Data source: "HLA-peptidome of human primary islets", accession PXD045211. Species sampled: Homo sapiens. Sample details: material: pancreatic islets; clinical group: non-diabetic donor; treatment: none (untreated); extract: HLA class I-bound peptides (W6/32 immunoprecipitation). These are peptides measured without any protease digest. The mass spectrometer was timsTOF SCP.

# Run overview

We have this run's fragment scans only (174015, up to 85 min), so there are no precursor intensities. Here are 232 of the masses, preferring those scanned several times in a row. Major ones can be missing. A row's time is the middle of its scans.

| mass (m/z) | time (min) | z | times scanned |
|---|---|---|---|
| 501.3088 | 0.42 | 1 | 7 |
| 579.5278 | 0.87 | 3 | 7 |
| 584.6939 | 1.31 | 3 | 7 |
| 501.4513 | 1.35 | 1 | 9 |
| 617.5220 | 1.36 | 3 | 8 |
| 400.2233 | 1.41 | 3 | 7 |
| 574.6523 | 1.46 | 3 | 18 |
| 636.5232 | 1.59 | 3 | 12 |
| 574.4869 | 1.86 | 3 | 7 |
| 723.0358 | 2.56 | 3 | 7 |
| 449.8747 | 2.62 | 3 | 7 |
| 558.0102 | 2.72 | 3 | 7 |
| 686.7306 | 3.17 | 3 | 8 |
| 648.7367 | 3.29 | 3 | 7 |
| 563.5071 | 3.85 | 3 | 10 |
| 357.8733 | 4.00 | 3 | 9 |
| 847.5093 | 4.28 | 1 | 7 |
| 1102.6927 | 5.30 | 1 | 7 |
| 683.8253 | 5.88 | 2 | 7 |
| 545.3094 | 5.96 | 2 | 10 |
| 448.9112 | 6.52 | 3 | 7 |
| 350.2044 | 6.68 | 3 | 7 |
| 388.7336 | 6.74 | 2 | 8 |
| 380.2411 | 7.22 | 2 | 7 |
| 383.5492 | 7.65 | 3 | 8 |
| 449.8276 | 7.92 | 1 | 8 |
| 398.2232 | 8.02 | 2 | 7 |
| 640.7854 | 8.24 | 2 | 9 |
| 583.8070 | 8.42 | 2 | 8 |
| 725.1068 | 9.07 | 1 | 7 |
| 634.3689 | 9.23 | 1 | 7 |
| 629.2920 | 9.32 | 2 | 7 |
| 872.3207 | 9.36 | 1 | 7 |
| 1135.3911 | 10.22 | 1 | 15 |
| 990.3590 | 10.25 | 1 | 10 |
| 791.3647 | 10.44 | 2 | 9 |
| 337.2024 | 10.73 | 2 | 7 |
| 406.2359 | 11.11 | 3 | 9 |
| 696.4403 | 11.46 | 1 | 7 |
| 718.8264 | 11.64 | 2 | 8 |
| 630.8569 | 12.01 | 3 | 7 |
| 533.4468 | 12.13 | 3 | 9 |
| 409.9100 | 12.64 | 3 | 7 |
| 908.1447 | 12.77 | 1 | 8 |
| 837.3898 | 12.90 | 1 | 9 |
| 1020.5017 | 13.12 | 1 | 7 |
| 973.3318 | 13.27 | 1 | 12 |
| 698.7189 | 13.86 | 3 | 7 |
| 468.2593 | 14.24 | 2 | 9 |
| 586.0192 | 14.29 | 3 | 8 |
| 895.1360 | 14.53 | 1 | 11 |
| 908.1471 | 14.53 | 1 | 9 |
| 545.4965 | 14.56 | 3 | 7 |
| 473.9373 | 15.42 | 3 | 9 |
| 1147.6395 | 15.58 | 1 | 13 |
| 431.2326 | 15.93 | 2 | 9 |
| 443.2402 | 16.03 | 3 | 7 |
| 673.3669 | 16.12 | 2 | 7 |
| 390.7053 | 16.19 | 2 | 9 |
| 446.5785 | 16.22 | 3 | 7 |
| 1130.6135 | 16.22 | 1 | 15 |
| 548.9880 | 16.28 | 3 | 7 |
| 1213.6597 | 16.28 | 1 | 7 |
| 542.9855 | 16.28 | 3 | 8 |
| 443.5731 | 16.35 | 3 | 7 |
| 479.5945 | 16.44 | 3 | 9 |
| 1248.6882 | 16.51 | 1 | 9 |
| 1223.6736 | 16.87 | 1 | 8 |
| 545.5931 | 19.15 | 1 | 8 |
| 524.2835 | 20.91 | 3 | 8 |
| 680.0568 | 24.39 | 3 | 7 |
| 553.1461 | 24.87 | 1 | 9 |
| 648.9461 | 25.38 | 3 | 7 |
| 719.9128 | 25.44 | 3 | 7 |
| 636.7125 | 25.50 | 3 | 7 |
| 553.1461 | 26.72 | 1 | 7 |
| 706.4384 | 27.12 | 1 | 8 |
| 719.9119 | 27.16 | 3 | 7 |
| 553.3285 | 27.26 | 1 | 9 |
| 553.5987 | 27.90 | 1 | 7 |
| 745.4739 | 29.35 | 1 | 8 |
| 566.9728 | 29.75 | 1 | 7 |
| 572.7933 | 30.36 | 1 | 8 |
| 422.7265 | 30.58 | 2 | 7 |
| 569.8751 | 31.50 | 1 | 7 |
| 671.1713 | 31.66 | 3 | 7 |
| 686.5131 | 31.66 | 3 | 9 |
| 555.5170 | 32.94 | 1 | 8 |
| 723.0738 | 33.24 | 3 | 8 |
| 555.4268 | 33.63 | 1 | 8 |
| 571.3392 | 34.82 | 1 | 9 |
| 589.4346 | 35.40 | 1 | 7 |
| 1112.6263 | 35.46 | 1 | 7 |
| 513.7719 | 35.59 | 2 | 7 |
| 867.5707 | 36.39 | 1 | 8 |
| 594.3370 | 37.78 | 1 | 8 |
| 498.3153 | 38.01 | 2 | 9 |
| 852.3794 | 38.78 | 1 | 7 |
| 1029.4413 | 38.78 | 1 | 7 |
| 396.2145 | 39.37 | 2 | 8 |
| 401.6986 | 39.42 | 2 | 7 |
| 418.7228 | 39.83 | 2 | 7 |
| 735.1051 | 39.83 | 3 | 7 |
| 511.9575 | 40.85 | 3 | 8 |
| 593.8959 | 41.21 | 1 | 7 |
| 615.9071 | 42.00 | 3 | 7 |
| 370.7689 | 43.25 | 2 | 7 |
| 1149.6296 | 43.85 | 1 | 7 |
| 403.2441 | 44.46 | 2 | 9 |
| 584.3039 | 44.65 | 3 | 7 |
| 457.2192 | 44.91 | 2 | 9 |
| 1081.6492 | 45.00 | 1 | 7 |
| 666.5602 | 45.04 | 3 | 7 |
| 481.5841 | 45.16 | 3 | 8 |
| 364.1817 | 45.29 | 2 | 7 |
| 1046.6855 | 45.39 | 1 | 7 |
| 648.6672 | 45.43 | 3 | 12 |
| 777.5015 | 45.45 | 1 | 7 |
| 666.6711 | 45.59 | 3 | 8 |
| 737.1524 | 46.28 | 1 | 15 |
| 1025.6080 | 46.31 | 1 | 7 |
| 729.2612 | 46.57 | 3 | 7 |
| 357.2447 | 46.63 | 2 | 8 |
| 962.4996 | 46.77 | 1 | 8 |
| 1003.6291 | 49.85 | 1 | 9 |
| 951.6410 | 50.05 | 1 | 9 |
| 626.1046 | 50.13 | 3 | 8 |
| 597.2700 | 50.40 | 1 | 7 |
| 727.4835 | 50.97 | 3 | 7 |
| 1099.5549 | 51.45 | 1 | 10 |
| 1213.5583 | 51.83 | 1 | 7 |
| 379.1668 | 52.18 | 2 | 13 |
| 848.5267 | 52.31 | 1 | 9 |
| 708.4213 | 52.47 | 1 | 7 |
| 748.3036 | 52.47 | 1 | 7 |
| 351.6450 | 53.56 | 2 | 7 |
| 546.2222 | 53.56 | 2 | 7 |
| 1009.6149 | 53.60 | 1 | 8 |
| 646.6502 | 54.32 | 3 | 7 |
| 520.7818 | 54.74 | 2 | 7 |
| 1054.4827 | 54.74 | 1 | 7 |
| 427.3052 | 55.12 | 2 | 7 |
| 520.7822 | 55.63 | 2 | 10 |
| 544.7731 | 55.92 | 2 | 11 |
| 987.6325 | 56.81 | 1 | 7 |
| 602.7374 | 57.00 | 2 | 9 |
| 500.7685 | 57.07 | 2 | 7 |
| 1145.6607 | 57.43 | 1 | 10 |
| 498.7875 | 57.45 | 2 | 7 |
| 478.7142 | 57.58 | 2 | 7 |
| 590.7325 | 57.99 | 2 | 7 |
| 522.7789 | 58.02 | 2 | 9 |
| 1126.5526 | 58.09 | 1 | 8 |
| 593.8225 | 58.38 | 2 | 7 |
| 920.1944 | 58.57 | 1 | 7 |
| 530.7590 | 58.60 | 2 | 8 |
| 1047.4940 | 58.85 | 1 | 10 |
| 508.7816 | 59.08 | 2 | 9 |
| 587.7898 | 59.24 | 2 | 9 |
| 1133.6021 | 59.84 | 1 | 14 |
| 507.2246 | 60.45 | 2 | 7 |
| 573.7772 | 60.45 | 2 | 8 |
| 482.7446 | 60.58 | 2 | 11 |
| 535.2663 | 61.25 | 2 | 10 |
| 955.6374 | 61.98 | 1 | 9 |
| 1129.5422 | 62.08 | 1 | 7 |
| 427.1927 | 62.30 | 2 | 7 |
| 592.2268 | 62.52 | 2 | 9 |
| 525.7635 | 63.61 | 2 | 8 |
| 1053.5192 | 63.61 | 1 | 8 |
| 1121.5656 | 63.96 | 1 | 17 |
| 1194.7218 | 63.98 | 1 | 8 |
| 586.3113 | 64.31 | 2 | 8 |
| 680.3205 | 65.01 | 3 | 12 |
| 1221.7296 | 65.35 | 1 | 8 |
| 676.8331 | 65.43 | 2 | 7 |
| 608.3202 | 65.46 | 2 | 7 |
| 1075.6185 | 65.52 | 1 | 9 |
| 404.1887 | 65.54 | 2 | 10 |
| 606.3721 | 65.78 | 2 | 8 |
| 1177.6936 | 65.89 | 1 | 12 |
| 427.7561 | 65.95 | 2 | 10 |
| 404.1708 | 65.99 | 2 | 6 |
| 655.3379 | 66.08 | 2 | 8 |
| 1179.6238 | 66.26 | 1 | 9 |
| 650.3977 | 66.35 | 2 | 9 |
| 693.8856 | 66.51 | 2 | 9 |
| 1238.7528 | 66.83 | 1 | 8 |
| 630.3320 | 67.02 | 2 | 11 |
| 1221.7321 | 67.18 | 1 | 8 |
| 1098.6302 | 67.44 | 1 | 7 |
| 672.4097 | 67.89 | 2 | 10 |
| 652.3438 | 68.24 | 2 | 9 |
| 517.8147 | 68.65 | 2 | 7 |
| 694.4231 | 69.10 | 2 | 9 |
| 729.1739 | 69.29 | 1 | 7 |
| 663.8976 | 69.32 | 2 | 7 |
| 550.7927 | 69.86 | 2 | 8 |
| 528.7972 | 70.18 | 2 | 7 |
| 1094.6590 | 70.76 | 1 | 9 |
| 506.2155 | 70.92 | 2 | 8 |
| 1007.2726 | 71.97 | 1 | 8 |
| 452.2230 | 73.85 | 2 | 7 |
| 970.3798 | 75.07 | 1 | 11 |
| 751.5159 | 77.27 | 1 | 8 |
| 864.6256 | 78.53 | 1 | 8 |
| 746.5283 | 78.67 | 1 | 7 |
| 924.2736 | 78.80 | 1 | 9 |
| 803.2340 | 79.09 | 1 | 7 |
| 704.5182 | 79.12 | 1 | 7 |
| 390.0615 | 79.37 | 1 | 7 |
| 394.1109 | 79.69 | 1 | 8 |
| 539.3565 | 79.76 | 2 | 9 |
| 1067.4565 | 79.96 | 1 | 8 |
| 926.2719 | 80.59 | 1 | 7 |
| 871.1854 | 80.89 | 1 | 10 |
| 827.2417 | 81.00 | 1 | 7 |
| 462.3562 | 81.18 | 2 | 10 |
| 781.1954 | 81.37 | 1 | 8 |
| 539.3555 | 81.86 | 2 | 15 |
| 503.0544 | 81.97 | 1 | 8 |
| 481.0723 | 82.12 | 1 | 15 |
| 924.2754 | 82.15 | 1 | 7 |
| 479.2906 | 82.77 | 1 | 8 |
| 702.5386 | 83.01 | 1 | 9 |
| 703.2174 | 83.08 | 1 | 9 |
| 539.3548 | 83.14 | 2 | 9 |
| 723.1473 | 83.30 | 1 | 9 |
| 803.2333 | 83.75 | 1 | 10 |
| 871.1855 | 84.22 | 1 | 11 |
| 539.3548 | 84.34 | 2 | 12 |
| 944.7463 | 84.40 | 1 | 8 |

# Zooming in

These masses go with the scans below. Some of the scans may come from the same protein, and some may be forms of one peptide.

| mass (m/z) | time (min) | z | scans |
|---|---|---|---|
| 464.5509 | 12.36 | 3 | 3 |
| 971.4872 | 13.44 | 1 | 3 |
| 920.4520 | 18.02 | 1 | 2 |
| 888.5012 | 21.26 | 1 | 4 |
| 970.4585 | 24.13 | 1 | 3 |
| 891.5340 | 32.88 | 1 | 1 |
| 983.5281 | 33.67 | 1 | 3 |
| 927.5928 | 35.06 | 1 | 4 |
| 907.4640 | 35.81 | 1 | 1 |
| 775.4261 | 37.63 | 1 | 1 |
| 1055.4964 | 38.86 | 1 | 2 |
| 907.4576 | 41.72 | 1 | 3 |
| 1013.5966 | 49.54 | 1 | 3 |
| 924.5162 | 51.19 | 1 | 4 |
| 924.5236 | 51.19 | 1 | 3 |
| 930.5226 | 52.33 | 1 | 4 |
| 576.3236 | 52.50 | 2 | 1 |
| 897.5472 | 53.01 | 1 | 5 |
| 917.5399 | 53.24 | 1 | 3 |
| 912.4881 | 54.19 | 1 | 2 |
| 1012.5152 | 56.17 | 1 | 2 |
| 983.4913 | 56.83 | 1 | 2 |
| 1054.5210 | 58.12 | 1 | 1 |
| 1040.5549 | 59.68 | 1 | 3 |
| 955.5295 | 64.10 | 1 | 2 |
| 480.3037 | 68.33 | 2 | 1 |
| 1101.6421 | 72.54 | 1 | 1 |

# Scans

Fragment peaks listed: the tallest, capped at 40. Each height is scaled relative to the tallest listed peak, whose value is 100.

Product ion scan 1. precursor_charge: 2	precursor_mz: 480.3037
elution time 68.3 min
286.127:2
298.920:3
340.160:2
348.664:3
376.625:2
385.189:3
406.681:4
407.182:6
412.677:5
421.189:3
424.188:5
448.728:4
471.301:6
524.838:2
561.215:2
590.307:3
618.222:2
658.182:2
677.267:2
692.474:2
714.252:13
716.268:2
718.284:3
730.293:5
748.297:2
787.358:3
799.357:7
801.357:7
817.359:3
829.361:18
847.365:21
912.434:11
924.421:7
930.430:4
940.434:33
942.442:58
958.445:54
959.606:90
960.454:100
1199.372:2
Labelled peaks: -
Best candidate: unknown

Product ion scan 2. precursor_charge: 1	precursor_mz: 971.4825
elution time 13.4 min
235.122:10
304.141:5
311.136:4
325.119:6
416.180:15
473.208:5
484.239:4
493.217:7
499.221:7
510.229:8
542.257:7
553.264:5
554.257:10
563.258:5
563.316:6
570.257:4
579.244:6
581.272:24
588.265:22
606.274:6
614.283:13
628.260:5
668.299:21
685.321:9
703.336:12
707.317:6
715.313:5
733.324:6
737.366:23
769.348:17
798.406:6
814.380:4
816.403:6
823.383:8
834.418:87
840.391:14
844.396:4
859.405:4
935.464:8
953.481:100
Labelled peaks: 563.32 = y6, 737.37 = y8 +SS, 834.42 = y9 +P, 235.12 = b2 +HP, 510.23 = b5 +SST, 581.27 = b6 +A, 668.30 = b7 +S, 769.35 = b8 +T, 840.39 = b9 +A, 816.40 = y9-H2O, 563.26 = b6-H2O, 953.48 = prec-H2O
Best candidate: HPSSTASTAL, 0.99

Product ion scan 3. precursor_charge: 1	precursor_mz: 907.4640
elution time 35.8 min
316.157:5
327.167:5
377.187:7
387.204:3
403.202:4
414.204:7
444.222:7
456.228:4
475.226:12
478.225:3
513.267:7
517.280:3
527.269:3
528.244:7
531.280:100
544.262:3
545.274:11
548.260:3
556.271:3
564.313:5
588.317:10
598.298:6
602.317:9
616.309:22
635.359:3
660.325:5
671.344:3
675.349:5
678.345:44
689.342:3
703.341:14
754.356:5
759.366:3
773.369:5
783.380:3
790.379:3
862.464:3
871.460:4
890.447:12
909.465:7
Labelled peaks: 531.28 = y6, 678.35 = y7 +F, 377.19 = b3 +TQF, 545.27 = b5 +PA, 616.31 = b6 +A, 703.34 = b7 +S, 790.38 = b8 +S, 513.27 = y6-H2O, 660.33 = y7-H2O, 456.23 = b4-H2O, 527.27 = b5-H2O, 528.24 = b5-NH3, 598.30 = b6-H2O, 517.28 = a5, 588.32 = a6, 675.35 = a7, 890.45 = prec-NH3, 327.17 = internal PAAS, 387.20 = internal FPAA, 414.20 = internal PAASS, 444.22 = internal QFPA
Best candidate: TQFPAASSV, 0.99

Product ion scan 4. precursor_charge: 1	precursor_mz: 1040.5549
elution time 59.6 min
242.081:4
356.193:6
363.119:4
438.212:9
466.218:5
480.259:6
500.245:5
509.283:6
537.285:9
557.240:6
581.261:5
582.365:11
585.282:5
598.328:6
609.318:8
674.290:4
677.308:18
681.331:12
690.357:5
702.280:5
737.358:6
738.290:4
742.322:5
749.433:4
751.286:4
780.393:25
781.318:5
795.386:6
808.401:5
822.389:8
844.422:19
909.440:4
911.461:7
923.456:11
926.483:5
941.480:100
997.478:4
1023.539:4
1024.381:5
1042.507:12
Labelled peaks: 844.42 = y8, 941.48 = y9 +P, 480.26 = b4, 537.29 = b5 +G, 681.33 = b7 +SG, 780.39 = b8 +V, 909.44 = b9 +E, 923.46 = y9-H2O, 509.28 = a5, 1023.54 = prec-NH3, 438.21 = internal PPWG
Best candidate: VPPWGSGVEL, 0.99

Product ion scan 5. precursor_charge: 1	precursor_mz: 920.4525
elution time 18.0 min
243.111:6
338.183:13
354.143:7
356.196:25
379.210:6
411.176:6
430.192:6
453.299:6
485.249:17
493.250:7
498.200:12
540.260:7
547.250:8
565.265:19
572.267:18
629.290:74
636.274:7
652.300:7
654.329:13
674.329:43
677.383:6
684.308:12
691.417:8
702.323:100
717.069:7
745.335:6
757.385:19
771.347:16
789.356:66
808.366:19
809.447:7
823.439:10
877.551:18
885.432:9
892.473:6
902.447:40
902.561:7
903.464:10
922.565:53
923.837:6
Labelled peaks: 356.20 = y3 +HSL, 572.27 = y5 +SE, 629.29 = y6 +G, 757.39 = y7 +K, 565.27 = b5, 702.32 = b6 +H, 789.36 = b7 +S, 338.18 = y3-H2O, 547.25 = b5-H2O, 684.31 = b6-H2O, 771.35 = b7-H2O, 674.33 = a6, 902.45 = prec-H2O, 354.14 = internal SEH, 903.46 = prec-H2O 13C
Best candidate: YKGSEHSL, 0.99

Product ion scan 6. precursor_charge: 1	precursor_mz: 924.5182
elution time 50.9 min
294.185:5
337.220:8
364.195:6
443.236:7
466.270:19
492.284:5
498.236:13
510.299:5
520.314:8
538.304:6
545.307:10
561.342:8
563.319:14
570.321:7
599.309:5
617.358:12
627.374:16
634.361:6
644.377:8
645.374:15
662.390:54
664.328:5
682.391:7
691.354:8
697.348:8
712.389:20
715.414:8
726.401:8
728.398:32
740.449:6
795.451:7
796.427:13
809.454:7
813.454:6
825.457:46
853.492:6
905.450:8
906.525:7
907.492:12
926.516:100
Labelled peaks: 364.20 = y3 +TPF, 728.40 = y7, 825.46 = y8 +P, 294.19 = b3 +VPP, 561.34 = b6 +PVA, 662.39 = b7 +T, 644.38 = b7-H2O, 906.53 = prec-H2O, 907.49 = prec-NH3, 466.27 = internal PPVAT, 563.32 = internal PPPVAT
Best candidate: VPPPVATPF, 0.99

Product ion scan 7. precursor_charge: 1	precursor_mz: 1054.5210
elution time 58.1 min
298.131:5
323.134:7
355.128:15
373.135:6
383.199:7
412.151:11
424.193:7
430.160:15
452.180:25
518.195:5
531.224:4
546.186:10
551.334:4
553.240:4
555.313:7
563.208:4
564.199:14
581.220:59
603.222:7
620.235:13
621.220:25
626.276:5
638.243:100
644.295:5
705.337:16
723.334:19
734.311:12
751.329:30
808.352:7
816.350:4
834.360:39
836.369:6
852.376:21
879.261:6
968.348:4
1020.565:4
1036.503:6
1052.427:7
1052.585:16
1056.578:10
Labelled peaks: 323.13 = b3 +[Gln->pyro-Glu]-QPN, 452.18 = b4 +E, 581.22 = b5 +E, 638.24 = b6 +G, 751.33 = b7 +I, 852.38 = b8 +T, 563.21 = b5-H2O, 564.20 = b5-NH3, 620.24 = b6-H2O, 621.22 = b6-NH3, 734.31 = b7-NH3, 834.36 = b8-H2O, 723.33 = a7, 1036.50 = prec-H2O, 355.13 = internal NEE-H2O, 373.14 = internal NEE, 430.16 = internal NEEG
Best candidate: [Gln->pyro-Glu]-QPNEEGITAL, 0.95

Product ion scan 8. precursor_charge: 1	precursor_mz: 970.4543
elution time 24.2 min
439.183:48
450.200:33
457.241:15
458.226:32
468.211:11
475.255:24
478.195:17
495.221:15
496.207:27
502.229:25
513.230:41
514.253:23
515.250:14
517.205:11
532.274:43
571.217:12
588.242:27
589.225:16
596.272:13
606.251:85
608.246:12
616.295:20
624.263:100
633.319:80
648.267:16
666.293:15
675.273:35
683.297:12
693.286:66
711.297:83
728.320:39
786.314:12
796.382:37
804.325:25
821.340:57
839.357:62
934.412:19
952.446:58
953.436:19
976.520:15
Labelled peaks: 475.26 = y4, 532.27 = y5 +G, 633.32 = y6 +T, 796.38 = y7 +Y, 439.18 = b4, 496.21 = b5 +G, 624.26 = b6 +Q, 711.30 = b7 +S, 839.36 = b8 +Q, 457.24 = y4-H2O, 458.23 = y4-NH3, 515.25 = y5-NH3, 616.30 = y6-NH3, 478.20 = b5-H2O, 606.25 = b6-H2O, 693.29 = b7-H2O, 821.34 = b8-H2O, 468.21 = a5, 596.27 = a6, 683.30 = a7, 952.45 = prec-H2O, 953.44 = prec-NH3, 450.20 = internal YTGQ
Best candidate: SSYTGQSQL, 0.99

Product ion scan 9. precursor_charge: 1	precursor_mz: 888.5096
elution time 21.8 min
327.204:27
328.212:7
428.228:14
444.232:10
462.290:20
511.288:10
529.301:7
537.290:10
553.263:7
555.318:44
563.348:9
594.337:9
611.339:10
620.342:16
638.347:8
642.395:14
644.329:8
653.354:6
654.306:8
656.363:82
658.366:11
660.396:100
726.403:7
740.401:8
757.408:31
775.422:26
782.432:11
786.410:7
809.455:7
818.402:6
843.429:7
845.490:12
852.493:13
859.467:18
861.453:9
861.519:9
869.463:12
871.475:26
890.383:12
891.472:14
Labelled peaks: 462.29 = y4, 563.35 = y5 +T, 660.40 = y6 +P, 775.42 = y7 +D, 555.32 = b5, 656.36 = b6 +T, 757.41 = b7 +T, 642.40 = y6-H2O, 537.29 = b5-H2O, 638.35 = b6-H2O, 740.40 = b7-NH3, 871.48 = prec-NH3, 327.20 = internal PTK, 529.30 = internal PTKTT, 328.21 = internal PTK 13C
Best candidate: LDPTKTTL, 0.99

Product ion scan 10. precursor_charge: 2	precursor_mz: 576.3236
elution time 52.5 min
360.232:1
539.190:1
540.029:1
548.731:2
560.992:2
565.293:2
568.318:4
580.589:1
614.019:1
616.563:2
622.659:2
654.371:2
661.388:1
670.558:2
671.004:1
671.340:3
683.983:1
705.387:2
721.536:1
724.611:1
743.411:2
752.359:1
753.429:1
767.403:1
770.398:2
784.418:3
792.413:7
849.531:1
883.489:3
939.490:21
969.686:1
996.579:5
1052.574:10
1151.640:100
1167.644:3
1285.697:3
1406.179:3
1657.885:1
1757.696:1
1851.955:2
Labelled peaks: 568.32 = y4, 705.39 = y5 +H, 792.41 = y6 +S, 939.49 = y7 +F, 1052.57 = y8 +L, 360.23 = b3 +VLF, 770.40 = b6 +SHW, 883.49 = b7 +L, 996.58 = b8 +L, 1151.64 = prec
Best candidate: VLFSHWLLH, 0.99

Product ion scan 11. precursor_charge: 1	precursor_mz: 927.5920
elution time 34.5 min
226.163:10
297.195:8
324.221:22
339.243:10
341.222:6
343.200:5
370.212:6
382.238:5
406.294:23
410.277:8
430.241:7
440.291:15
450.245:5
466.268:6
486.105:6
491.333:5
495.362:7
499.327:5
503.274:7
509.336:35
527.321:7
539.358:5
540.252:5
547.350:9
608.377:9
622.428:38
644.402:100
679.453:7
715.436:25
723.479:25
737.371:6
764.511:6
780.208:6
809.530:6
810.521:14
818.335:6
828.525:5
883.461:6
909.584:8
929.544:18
Labelled peaks: 547.35 = y5, 644.40 = y6 +P, 715.44 = y7 +A, 828.53 = y8 +I, 509.34 = b5, 622.43 = b6 +I, 723.48 = b7 +T, 810.52 = b8 +S, 491.33 = b5-H2O, 909.58 = prec-H2O, 297.20 = internal APK, 339.24 = internal PKI, 410.28 = internal IAPK, 440.29 = internal PKIT, 527.32 = internal PKITS
Best candidate: VIAPKITSV, 0.99

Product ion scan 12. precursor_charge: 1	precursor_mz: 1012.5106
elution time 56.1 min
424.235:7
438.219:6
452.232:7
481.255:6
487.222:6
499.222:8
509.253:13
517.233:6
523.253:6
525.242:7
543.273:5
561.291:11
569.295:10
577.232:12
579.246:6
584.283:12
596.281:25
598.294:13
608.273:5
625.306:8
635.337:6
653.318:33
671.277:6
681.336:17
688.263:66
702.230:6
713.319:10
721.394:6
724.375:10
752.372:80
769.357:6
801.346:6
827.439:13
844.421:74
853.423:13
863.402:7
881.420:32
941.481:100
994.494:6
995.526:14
Labelled peaks: 561.29 = y6, 844.42 = y8 +PW, 941.48 = y9 +P, 452.23 = b4, 509.25 = b5 +G, 596.28 = b6 +S, 653.32 = b7 +G, 752.37 = b8 +V, 881.42 = b9 +E, 543.27 = y6-H2O, 863.40 = b9-H2O, 424.24 = a4, 481.26 = a5, 625.31 = a7, 724.38 = a8, 853.42 = a9, 994.49 = prec-H2O, 438.22 = internal PPWG, 525.24 = internal PPWGS, 584.28 = internal PWGSGV
Best candidate: APPWGSGVEL, 0.99

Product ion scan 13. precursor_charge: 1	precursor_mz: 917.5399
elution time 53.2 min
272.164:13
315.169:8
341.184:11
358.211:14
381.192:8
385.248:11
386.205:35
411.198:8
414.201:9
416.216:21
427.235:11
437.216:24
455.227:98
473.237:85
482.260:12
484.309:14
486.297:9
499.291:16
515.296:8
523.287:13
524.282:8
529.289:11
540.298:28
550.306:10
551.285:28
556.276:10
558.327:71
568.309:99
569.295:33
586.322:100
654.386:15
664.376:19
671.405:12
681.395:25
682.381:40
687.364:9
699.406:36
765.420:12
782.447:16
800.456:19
Labelled peaks: 315.17 = b3 +SLN, 416.22 = b4 +T, 473.24 = b5 +G, 586.32 = b6 +I, 699.41 = b7 +I, 800.46 = b8 +T, 455.23 = b5-H2O, 568.31 = b6-H2O, 569.30 = b6-NH3, 681.40 = b7-H2O, 682.38 = b7-NH3, 782.45 = b8-H2O, 558.33 = a6, 671.41 = a7, 272.16 = internal TGI, 385.25 = internal TGII, 386.21 = internal LNTG
Best candidate: SLNTGIITV, 0.99

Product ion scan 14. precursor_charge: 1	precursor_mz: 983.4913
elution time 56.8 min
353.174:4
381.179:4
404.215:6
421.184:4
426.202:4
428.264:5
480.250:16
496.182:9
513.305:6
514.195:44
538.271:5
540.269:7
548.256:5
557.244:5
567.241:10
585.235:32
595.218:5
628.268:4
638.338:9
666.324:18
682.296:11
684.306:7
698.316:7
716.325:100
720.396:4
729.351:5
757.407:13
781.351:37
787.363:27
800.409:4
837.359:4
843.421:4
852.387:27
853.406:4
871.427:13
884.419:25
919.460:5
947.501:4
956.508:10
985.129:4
Labelled peaks: 716.33 = y6, 787.36 = y7 +A, 884.42 = y8 +P, 480.25 = b5, 666.32 = b6 +W, 781.35 = b7 +D, 852.39 = b8 +A, 698.32 = y6-H2O, 638.34 = a6, 381.18 = internal PAPD, 514.20 = internal PDWD, 585.24 = internal PDWDA
Best candidate: VPAPDWDAL, 0.99

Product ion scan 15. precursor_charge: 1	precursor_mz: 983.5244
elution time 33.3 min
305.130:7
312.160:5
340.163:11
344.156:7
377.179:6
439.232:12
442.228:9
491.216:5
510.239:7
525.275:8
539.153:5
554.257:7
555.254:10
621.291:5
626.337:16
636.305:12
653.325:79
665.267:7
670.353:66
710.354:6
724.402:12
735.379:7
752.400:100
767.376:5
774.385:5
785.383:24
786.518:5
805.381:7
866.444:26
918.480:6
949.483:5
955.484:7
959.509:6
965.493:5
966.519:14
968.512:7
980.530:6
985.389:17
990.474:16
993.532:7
Labelled peaks: 670.35 = y6, 785.38 = y7 +D, 525.28 = b5, 653.33 = b6 +Q, 752.40 = b7 +V, 866.44 = b8 +N, 442.23 = y4-NH3, 767.38 = y7-H2O, 636.31 = b6-NH3, 735.38 = b7-NH3, 724.40 = a7, 965.49 = prec-H2O, 312.16 = internal VDP, 340.16 = internal PNQ, 439.23 = internal PNQV
Best candidate: VVDPNQVNV, 0.99

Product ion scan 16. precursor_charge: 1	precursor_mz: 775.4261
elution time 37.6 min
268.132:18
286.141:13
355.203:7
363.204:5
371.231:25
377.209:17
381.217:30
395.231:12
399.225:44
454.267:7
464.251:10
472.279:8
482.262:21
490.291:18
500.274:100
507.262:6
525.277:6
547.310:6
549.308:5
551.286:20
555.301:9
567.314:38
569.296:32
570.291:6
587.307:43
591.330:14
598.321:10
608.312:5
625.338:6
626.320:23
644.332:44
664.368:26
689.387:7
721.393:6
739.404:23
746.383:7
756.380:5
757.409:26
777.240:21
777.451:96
Labelled peaks: 377.21 = y4, 490.29 = y5 +I, 591.33 = y6 +T, 286.14 = b3 +SPT, 399.23 = b4 +I, 500.27 = b5 +T, 587.31 = b6 +S, 644.33 = b7 +G, 472.28 = y5-H2O, 381.22 = b4-H2O, 482.26 = b5-H2O, 569.30 = b6-H2O, 626.32 = b7-H2O, 371.23 = a4, 757.41 = prec-H2O, 570.29 = b6-H2O 13C
Best candidate: SPTITSGL, 0.99

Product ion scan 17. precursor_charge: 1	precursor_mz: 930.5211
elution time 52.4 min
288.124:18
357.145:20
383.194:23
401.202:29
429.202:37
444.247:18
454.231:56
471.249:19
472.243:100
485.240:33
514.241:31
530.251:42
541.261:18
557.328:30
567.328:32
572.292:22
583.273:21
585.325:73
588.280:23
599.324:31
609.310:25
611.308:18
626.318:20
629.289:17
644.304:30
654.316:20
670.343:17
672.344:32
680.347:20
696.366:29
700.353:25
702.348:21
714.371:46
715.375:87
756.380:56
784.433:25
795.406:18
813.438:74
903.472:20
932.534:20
Labelled peaks: 472.24 = b5, 585.33 = b6 +L, 714.37 = b7 +E, 813.44 = b8 +V, 454.23 = b5-H2O, 567.33 = b6-H2O, 696.37 = b7-H2O, 795.41 = b8-H2O, 444.25 = a5, 557.33 = a6, 288.12 = internal TGE, 401.20 = internal LTGE, 429.20 = internal GELE, 471.25 = internal ELEV
Best candidate: ALTGELEVV, 0.95

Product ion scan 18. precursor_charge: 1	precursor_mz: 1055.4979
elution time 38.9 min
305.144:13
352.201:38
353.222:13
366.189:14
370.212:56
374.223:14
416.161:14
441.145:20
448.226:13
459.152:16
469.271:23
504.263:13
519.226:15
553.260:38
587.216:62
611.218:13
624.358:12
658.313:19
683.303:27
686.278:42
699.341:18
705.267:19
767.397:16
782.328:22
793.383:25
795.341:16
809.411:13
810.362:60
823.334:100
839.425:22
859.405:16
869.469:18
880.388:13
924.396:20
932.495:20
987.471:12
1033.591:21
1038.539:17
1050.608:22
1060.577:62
Labelled peaks: 370.21 = y3 +HTL, 469.27 = y4 +V, 459.15 = b4, 587.22 = b5 +Q, 686.28 = b6 +V, 823.33 = b7 +H, 924.40 = b8 +T, 352.20 = y3-H2O, 441.15 = b4-H2O, 795.34 = a7
Best candidate: [Gln->pyro-Glu]-QMSEQVHTL, 0.98

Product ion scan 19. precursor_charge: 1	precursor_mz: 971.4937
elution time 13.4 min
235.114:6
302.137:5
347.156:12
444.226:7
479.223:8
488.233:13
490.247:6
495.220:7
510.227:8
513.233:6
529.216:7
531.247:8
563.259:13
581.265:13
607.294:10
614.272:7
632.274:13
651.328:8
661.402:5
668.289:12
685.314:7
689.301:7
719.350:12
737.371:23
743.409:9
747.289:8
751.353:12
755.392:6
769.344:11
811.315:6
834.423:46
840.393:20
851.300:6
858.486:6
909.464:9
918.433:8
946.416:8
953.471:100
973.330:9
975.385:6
The same precursor as scan 2 and at about the same time. Shared peaks include that scan's b5, b6, b7, b8, b9, y8 and y9.
Labelled peaks: 737.37 = y8, 834.42 = y9 +P, 235.11 = b2 +HP, 510.23 = b5 +SST, 581.27 = b6 +A, 668.29 = b7 +S, 769.34 = b8 +T, 840.39 = b9 +A, 719.35 = y8-H2O, 563.26 = b6-H2O, 751.35 = b8-H2O, 953.47 = prec-H2O, 347.16 = internal SSTA
Best candidate: HPSSTASTAL, 0.99

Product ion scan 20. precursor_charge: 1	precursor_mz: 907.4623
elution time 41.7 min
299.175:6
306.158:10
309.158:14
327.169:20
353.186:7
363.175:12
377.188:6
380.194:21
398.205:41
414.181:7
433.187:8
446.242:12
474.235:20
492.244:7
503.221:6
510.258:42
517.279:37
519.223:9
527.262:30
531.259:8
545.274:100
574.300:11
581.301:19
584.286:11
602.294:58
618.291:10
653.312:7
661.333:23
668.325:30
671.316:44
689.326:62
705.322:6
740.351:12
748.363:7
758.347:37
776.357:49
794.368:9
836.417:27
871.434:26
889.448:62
Labelled peaks: 510.26 = y5, 581.30 = y6 +A, 668.33 = y7 +S, 836.42 = y9 +PA, 327.17 = b4, 398.21 = b5 +A, 545.27 = b6 +F, 602.29 = b7 +G, 689.33 = b8 +S, 776.36 = b9 +S, 492.24 = y5-H2O, 380.19 = b5-H2O, 527.26 = b6-H2O, 584.29 = b7-H2O, 671.32 = b8-H2O, 758.35 = b9-H2O, 299.18 = a4, 517.28 = a6, 574.30 = a7, 661.33 = a8, 748.36 = a9, 889.45 = prec-H2O, 377.19 = internal ASAF, 474.24 = internal PASAF, 531.26 = internal PASAFG
Best candidate: APASAFGSSL, 0.99

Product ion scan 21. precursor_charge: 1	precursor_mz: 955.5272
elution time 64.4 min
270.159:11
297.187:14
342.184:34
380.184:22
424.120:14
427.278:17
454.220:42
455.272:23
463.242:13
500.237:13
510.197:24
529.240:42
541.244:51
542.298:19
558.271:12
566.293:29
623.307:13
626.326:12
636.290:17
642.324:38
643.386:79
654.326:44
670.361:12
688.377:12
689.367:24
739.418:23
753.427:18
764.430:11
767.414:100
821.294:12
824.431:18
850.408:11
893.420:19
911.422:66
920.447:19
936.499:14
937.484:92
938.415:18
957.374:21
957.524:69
Labelled peaks: 643.39 = y6, 541.24 = b5, 654.33 = b6 +L, 767.41 = b7 +L, 824.43 = b8 +G, 626.33 = a6, 739.42 = a7, 342.18 = internal PML, 455.27 = internal PMLL
Best candidate: SPQPMLLGL, 0.99

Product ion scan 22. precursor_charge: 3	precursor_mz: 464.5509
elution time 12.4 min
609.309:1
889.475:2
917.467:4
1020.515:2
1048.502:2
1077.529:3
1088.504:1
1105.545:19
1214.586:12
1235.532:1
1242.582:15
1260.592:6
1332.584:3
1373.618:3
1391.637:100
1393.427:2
Labelled peaks: 1235.53 = y10, 917.47 = b7, 1048.50 = b8 +M, 1242.58 = b10 +GH, 609.31 = b5-NH3, 1088.50 = b9-NH3, 889.48 = a7, 1020.52 = a8, 1214.59 = a10, 1391.64 = prec
Best candidate: RPRESYQMGHM, 0.99

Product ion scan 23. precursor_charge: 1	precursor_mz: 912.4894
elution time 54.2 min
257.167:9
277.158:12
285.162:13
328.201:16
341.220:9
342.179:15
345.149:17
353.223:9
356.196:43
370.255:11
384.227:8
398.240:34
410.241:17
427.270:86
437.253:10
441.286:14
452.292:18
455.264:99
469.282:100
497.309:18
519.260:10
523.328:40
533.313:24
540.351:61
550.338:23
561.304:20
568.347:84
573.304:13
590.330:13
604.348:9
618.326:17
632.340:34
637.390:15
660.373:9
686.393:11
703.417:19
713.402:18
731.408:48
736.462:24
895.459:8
Labelled peaks: 345.15 = y2 +YY, 285.16 = b4, 342.18 = b5 +G, 455.26 = b6 +L, 568.35 = b7 +L, 731.41 = b8 +Y, 437.25 = b6-H2O, 550.34 = b7-H2O, 713.40 = b8-H2O, 257.17 = a4, 427.27 = a6, 540.35 = a7, 703.42 = a8, 895.46 = prec-NH3, 341.22 = internal GGLL
Best candidate: AVGGGLLYY, 0.99

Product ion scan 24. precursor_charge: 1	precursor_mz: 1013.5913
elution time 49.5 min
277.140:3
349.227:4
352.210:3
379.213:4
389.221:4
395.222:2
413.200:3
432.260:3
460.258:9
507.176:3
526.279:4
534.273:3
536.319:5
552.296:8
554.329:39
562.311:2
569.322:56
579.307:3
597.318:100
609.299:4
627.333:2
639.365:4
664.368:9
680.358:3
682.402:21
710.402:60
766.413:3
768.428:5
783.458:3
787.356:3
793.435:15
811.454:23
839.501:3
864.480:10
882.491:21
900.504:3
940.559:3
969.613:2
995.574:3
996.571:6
Labelled peaks: 554.33 = y5, 682.40 = y6 +Q, 460.26 = b4, 597.32 = b5 +H, 710.40 = b6 +I, 811.45 = b7 +T, 882.49 = b8 +A, 536.32 = y5-H2O, 579.31 = b5-H2O, 793.44 = b7-H2O, 864.48 = b8-H2O, 432.26 = a4, 569.32 = a5, 783.46 = a7, 995.57 = prec-H2O, 996.57 = prec-NH3, 379.21 = internal QHI, 389.22 = internal LFQ, 413.20 = internal FQH, 526.28 = internal LFQH
Best candidate: ALFQHITAL, 0.99

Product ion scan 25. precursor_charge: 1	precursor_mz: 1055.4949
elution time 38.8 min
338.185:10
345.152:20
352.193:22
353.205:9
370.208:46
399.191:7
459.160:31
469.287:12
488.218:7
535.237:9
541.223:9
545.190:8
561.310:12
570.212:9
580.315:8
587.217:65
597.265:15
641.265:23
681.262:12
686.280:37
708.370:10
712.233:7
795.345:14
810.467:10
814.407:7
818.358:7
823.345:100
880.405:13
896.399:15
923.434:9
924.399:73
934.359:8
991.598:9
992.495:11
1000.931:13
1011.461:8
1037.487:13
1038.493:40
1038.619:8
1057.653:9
The same precursor as scan 18 and at about the same time. Recurring here: scan 18's b4, b5, b6, b7, b8 and y3.
Labelled peaks: 370.21 = y3 +HTL, 469.29 = y4 +V, 459.16 = b4, 587.22 = b5 +Q, 686.28 = b6 +V, 823.35 = b7 +H, 924.40 = b8 +T, 580.32 = y5-NH3, 708.37 = y6-H2O, 795.35 = a7, 896.40 = a8, 1037.49 = prec-H2O, 1038.49 = prec-NH3, 338.19 = internal VHT
Best candidate: [Gln->pyro-Glu]-QMSEQVHTL, 0.99

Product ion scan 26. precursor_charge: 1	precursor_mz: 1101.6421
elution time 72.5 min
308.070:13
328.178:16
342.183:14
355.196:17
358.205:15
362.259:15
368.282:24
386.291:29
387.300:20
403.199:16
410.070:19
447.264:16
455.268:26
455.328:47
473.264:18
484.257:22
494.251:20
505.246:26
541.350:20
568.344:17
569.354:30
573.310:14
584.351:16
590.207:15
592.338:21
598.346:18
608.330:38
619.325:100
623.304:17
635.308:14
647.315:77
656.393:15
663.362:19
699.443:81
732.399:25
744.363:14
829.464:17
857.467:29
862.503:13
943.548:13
Labelled peaks: 455.33 = y4, 699.44 = y6 +PF, 862.50 = y7 +Y, 403.20 = b3 +[Gln->pyro-Glu]-QKY, 647.32 = b5 +PF, 744.36 = b6 +P, 857.47 = b7 +I, 619.33 = a5, 829.46 = a7, 342.18 = internal PFP, 455.27 = internal PFPI, 505.25 = internal YPFP, 568.34 = internal PFPIL
Best candidate: [Gln->pyro-Glu]-QKYPFPILI, 0.99

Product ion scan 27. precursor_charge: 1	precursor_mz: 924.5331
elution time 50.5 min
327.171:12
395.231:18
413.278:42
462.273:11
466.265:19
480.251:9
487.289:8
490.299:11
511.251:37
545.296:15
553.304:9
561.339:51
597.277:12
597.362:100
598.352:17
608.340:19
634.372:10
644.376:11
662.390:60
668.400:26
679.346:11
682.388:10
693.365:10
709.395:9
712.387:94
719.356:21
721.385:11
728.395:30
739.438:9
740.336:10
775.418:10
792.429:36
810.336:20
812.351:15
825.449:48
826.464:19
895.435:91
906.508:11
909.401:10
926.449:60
The same precursor as scan 6 and at about the same time. The peaks in common include scan 6's b6, b7, y7 and y8.
Labelled peaks: 728.40 = y7, 825.45 = y8 +P, 490.30 = b5, 561.34 = b6 +A, 662.39 = b7 +T, 644.38 = b7-H2O, 906.51 = prec-H2O, 462.27 = internal PPPVA, 466.27 = internal PPVAT, 826.46 = y8 13C
Best candidate: VPPPVATPF, 0.99

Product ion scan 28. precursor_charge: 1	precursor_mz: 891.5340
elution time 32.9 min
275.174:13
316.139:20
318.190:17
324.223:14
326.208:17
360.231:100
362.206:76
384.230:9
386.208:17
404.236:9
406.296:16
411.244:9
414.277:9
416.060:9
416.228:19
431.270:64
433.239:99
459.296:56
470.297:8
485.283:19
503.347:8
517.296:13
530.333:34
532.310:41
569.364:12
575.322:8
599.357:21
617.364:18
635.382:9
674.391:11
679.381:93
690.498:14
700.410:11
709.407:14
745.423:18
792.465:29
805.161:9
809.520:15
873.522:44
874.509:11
Labelled peaks: 275.17 = y2 +QK, 362.21 = y3 +S, 433.24 = y4 +A, 532.31 = y5 +V, 679.38 = y6 +F, 792.47 = y7 +I, 360.23 = b3 +VIF, 459.30 = b4 +V, 530.33 = b5 +A, 617.36 = b6 +S, 745.42 = b7 +Q, 599.36 = b6-H2O, 873.52 = prec-H2O, 874.51 = prec-NH3, 386.21 = internal VASQ, 431.27 = internal IFVA
Best candidate: VIFVASQK, 0.99

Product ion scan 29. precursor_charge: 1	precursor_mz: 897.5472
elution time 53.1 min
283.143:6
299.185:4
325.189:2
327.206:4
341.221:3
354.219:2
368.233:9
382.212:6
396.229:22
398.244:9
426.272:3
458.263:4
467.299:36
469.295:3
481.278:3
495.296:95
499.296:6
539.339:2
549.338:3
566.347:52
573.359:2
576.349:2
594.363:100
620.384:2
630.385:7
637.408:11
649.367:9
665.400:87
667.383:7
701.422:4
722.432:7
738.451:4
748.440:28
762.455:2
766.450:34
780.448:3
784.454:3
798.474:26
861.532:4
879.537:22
Labelled peaks: 573.36 = y6, 630.39 = y7 +G, 701.42 = y8 +A, 798.47 = y9 +P, 325.19 = b4, 382.21 = b5 +G, 495.30 = b6 +L, 594.36 = b7 +V, 665.40 = b8 +A, 766.45 = b9 +T, 576.35 = b7-H2O, 748.44 = b9-H2O, 354.22 = a5, 467.30 = a6, 637.41 = a8, 738.45 = a9, 879.54 = prec-H2O, 283.14 = internal PAGG, 327.21 = internal GGLV, 341.22 = internal GLVA, 396.23 = internal PAGGL
Best candidate: VPAGGLVATL, 0.99

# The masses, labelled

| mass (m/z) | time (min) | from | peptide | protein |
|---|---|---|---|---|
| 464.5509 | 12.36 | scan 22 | RPRESYQMGHM | ADAM10 |
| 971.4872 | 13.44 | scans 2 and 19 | HPSSTASTAL | SPEN |
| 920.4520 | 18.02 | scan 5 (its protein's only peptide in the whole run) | YKGSEHSL | CA4 (rests on one peptide) |
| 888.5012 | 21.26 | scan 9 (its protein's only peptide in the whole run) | LDPTKTTL | NDRG1 (rests on one peptide) |
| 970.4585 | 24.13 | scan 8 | SSYTGQSQL | SEC31A |
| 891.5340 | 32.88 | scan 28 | VIFVASQK | INTS7 |
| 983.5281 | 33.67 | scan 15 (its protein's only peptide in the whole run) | VVDPNQVNV | HELZ2 (rests on one peptide) |
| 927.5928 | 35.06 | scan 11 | VIAPKITSV | SPEN |
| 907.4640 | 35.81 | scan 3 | TQFPAASSV | SPEN |
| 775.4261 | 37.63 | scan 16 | SPTITSGL | SEC31A |
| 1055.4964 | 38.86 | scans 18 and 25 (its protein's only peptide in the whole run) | [Gln->pyro-Glu]-QMSEQVHTL | GOLGA2 (rests on one peptide) |
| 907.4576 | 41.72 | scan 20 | APASAFGSSL | PPP1R13L |
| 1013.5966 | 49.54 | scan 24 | ALFQHITAL | JKAMP |
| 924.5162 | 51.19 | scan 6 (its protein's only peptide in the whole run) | VPPPVATPF | ZYX (rests on one peptide) |
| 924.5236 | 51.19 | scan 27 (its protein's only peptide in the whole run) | VPPPVATPF | ZYX (rests on one peptide) |
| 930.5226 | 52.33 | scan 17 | ALTGELEVV | PPP1R13L |
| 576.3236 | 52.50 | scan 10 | VLFSHWLLH | JKAMP |
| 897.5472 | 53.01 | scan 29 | VPAGGLVATL | IFI6 |
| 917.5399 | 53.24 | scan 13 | SLNTGIITV | ADAM10 |
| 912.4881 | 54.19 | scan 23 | AVGGGLLYY | JKAMP |
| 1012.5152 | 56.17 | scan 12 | APPWGSGVEL | PSD4 |
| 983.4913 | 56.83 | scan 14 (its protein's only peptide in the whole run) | VPAPDWDAL | TMDD1 (rests on one peptide) |
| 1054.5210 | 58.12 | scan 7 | [Gln->pyro-Glu]-QPNEEGITAL | PPP1R13L |
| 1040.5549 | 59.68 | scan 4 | VPPWGSGVEL | PSD4 |
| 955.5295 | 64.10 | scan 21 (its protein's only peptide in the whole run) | SPQPMLLGL | SLC10A3 (rests on one peptide) |
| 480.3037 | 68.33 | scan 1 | unknown | - |
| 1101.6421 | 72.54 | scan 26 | [Gln->pyro-Glu]-QKYPFPILI | INTS7 |

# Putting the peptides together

- Scans 2, 3, 11 and 19: 3 peptides of Msx2-interacting protein (SPEN, Q96T58). These scans cover residues 2613-2621, 3041-3050 and 3323-3331 of its 3664 residues.
- Scans 4 and 12: 2 peptides of PH and SEC7 domain-containing protein 4 (PSD4, Q8NDX1). These scans cover residues 63-72 and 104-113 of its 1056 residues.
- Scans 7, 17 and 20: 3 peptides of RelA-associated inhibitor (PPP1R13L, Q8WUF5). These scans cover residues 213-222, 635-643 and 655-664 of its 828 residues.
- Scans 8 and 16: 2 peptides of Protein transport protein Sec31A (SEC31A, O94979). These scans cover residues 917-925 and 1163-1170 of its 1220 residues.
- Scans 10, 23 and 24: 3 peptides of JNK1/MAPK8-associated membrane protein (JKAMP, Q9P055). These scans cover residues 87-95, 207-215 and 253-261 of its 311 residues.
- Scans 13 and 22: 2 peptides of Disintegrin and metalloproteinase domain-containing protein 10 (ADAM10, O14672). These scans cover residues 357-365 and 736-746 of its 748 residues.
- Scans 26 and 28: 2 peptides of Integrator complex subunit 7 (INTS7, Q9NVH2). These scans cover residues 53-61 and 496-503 of its 962 residues.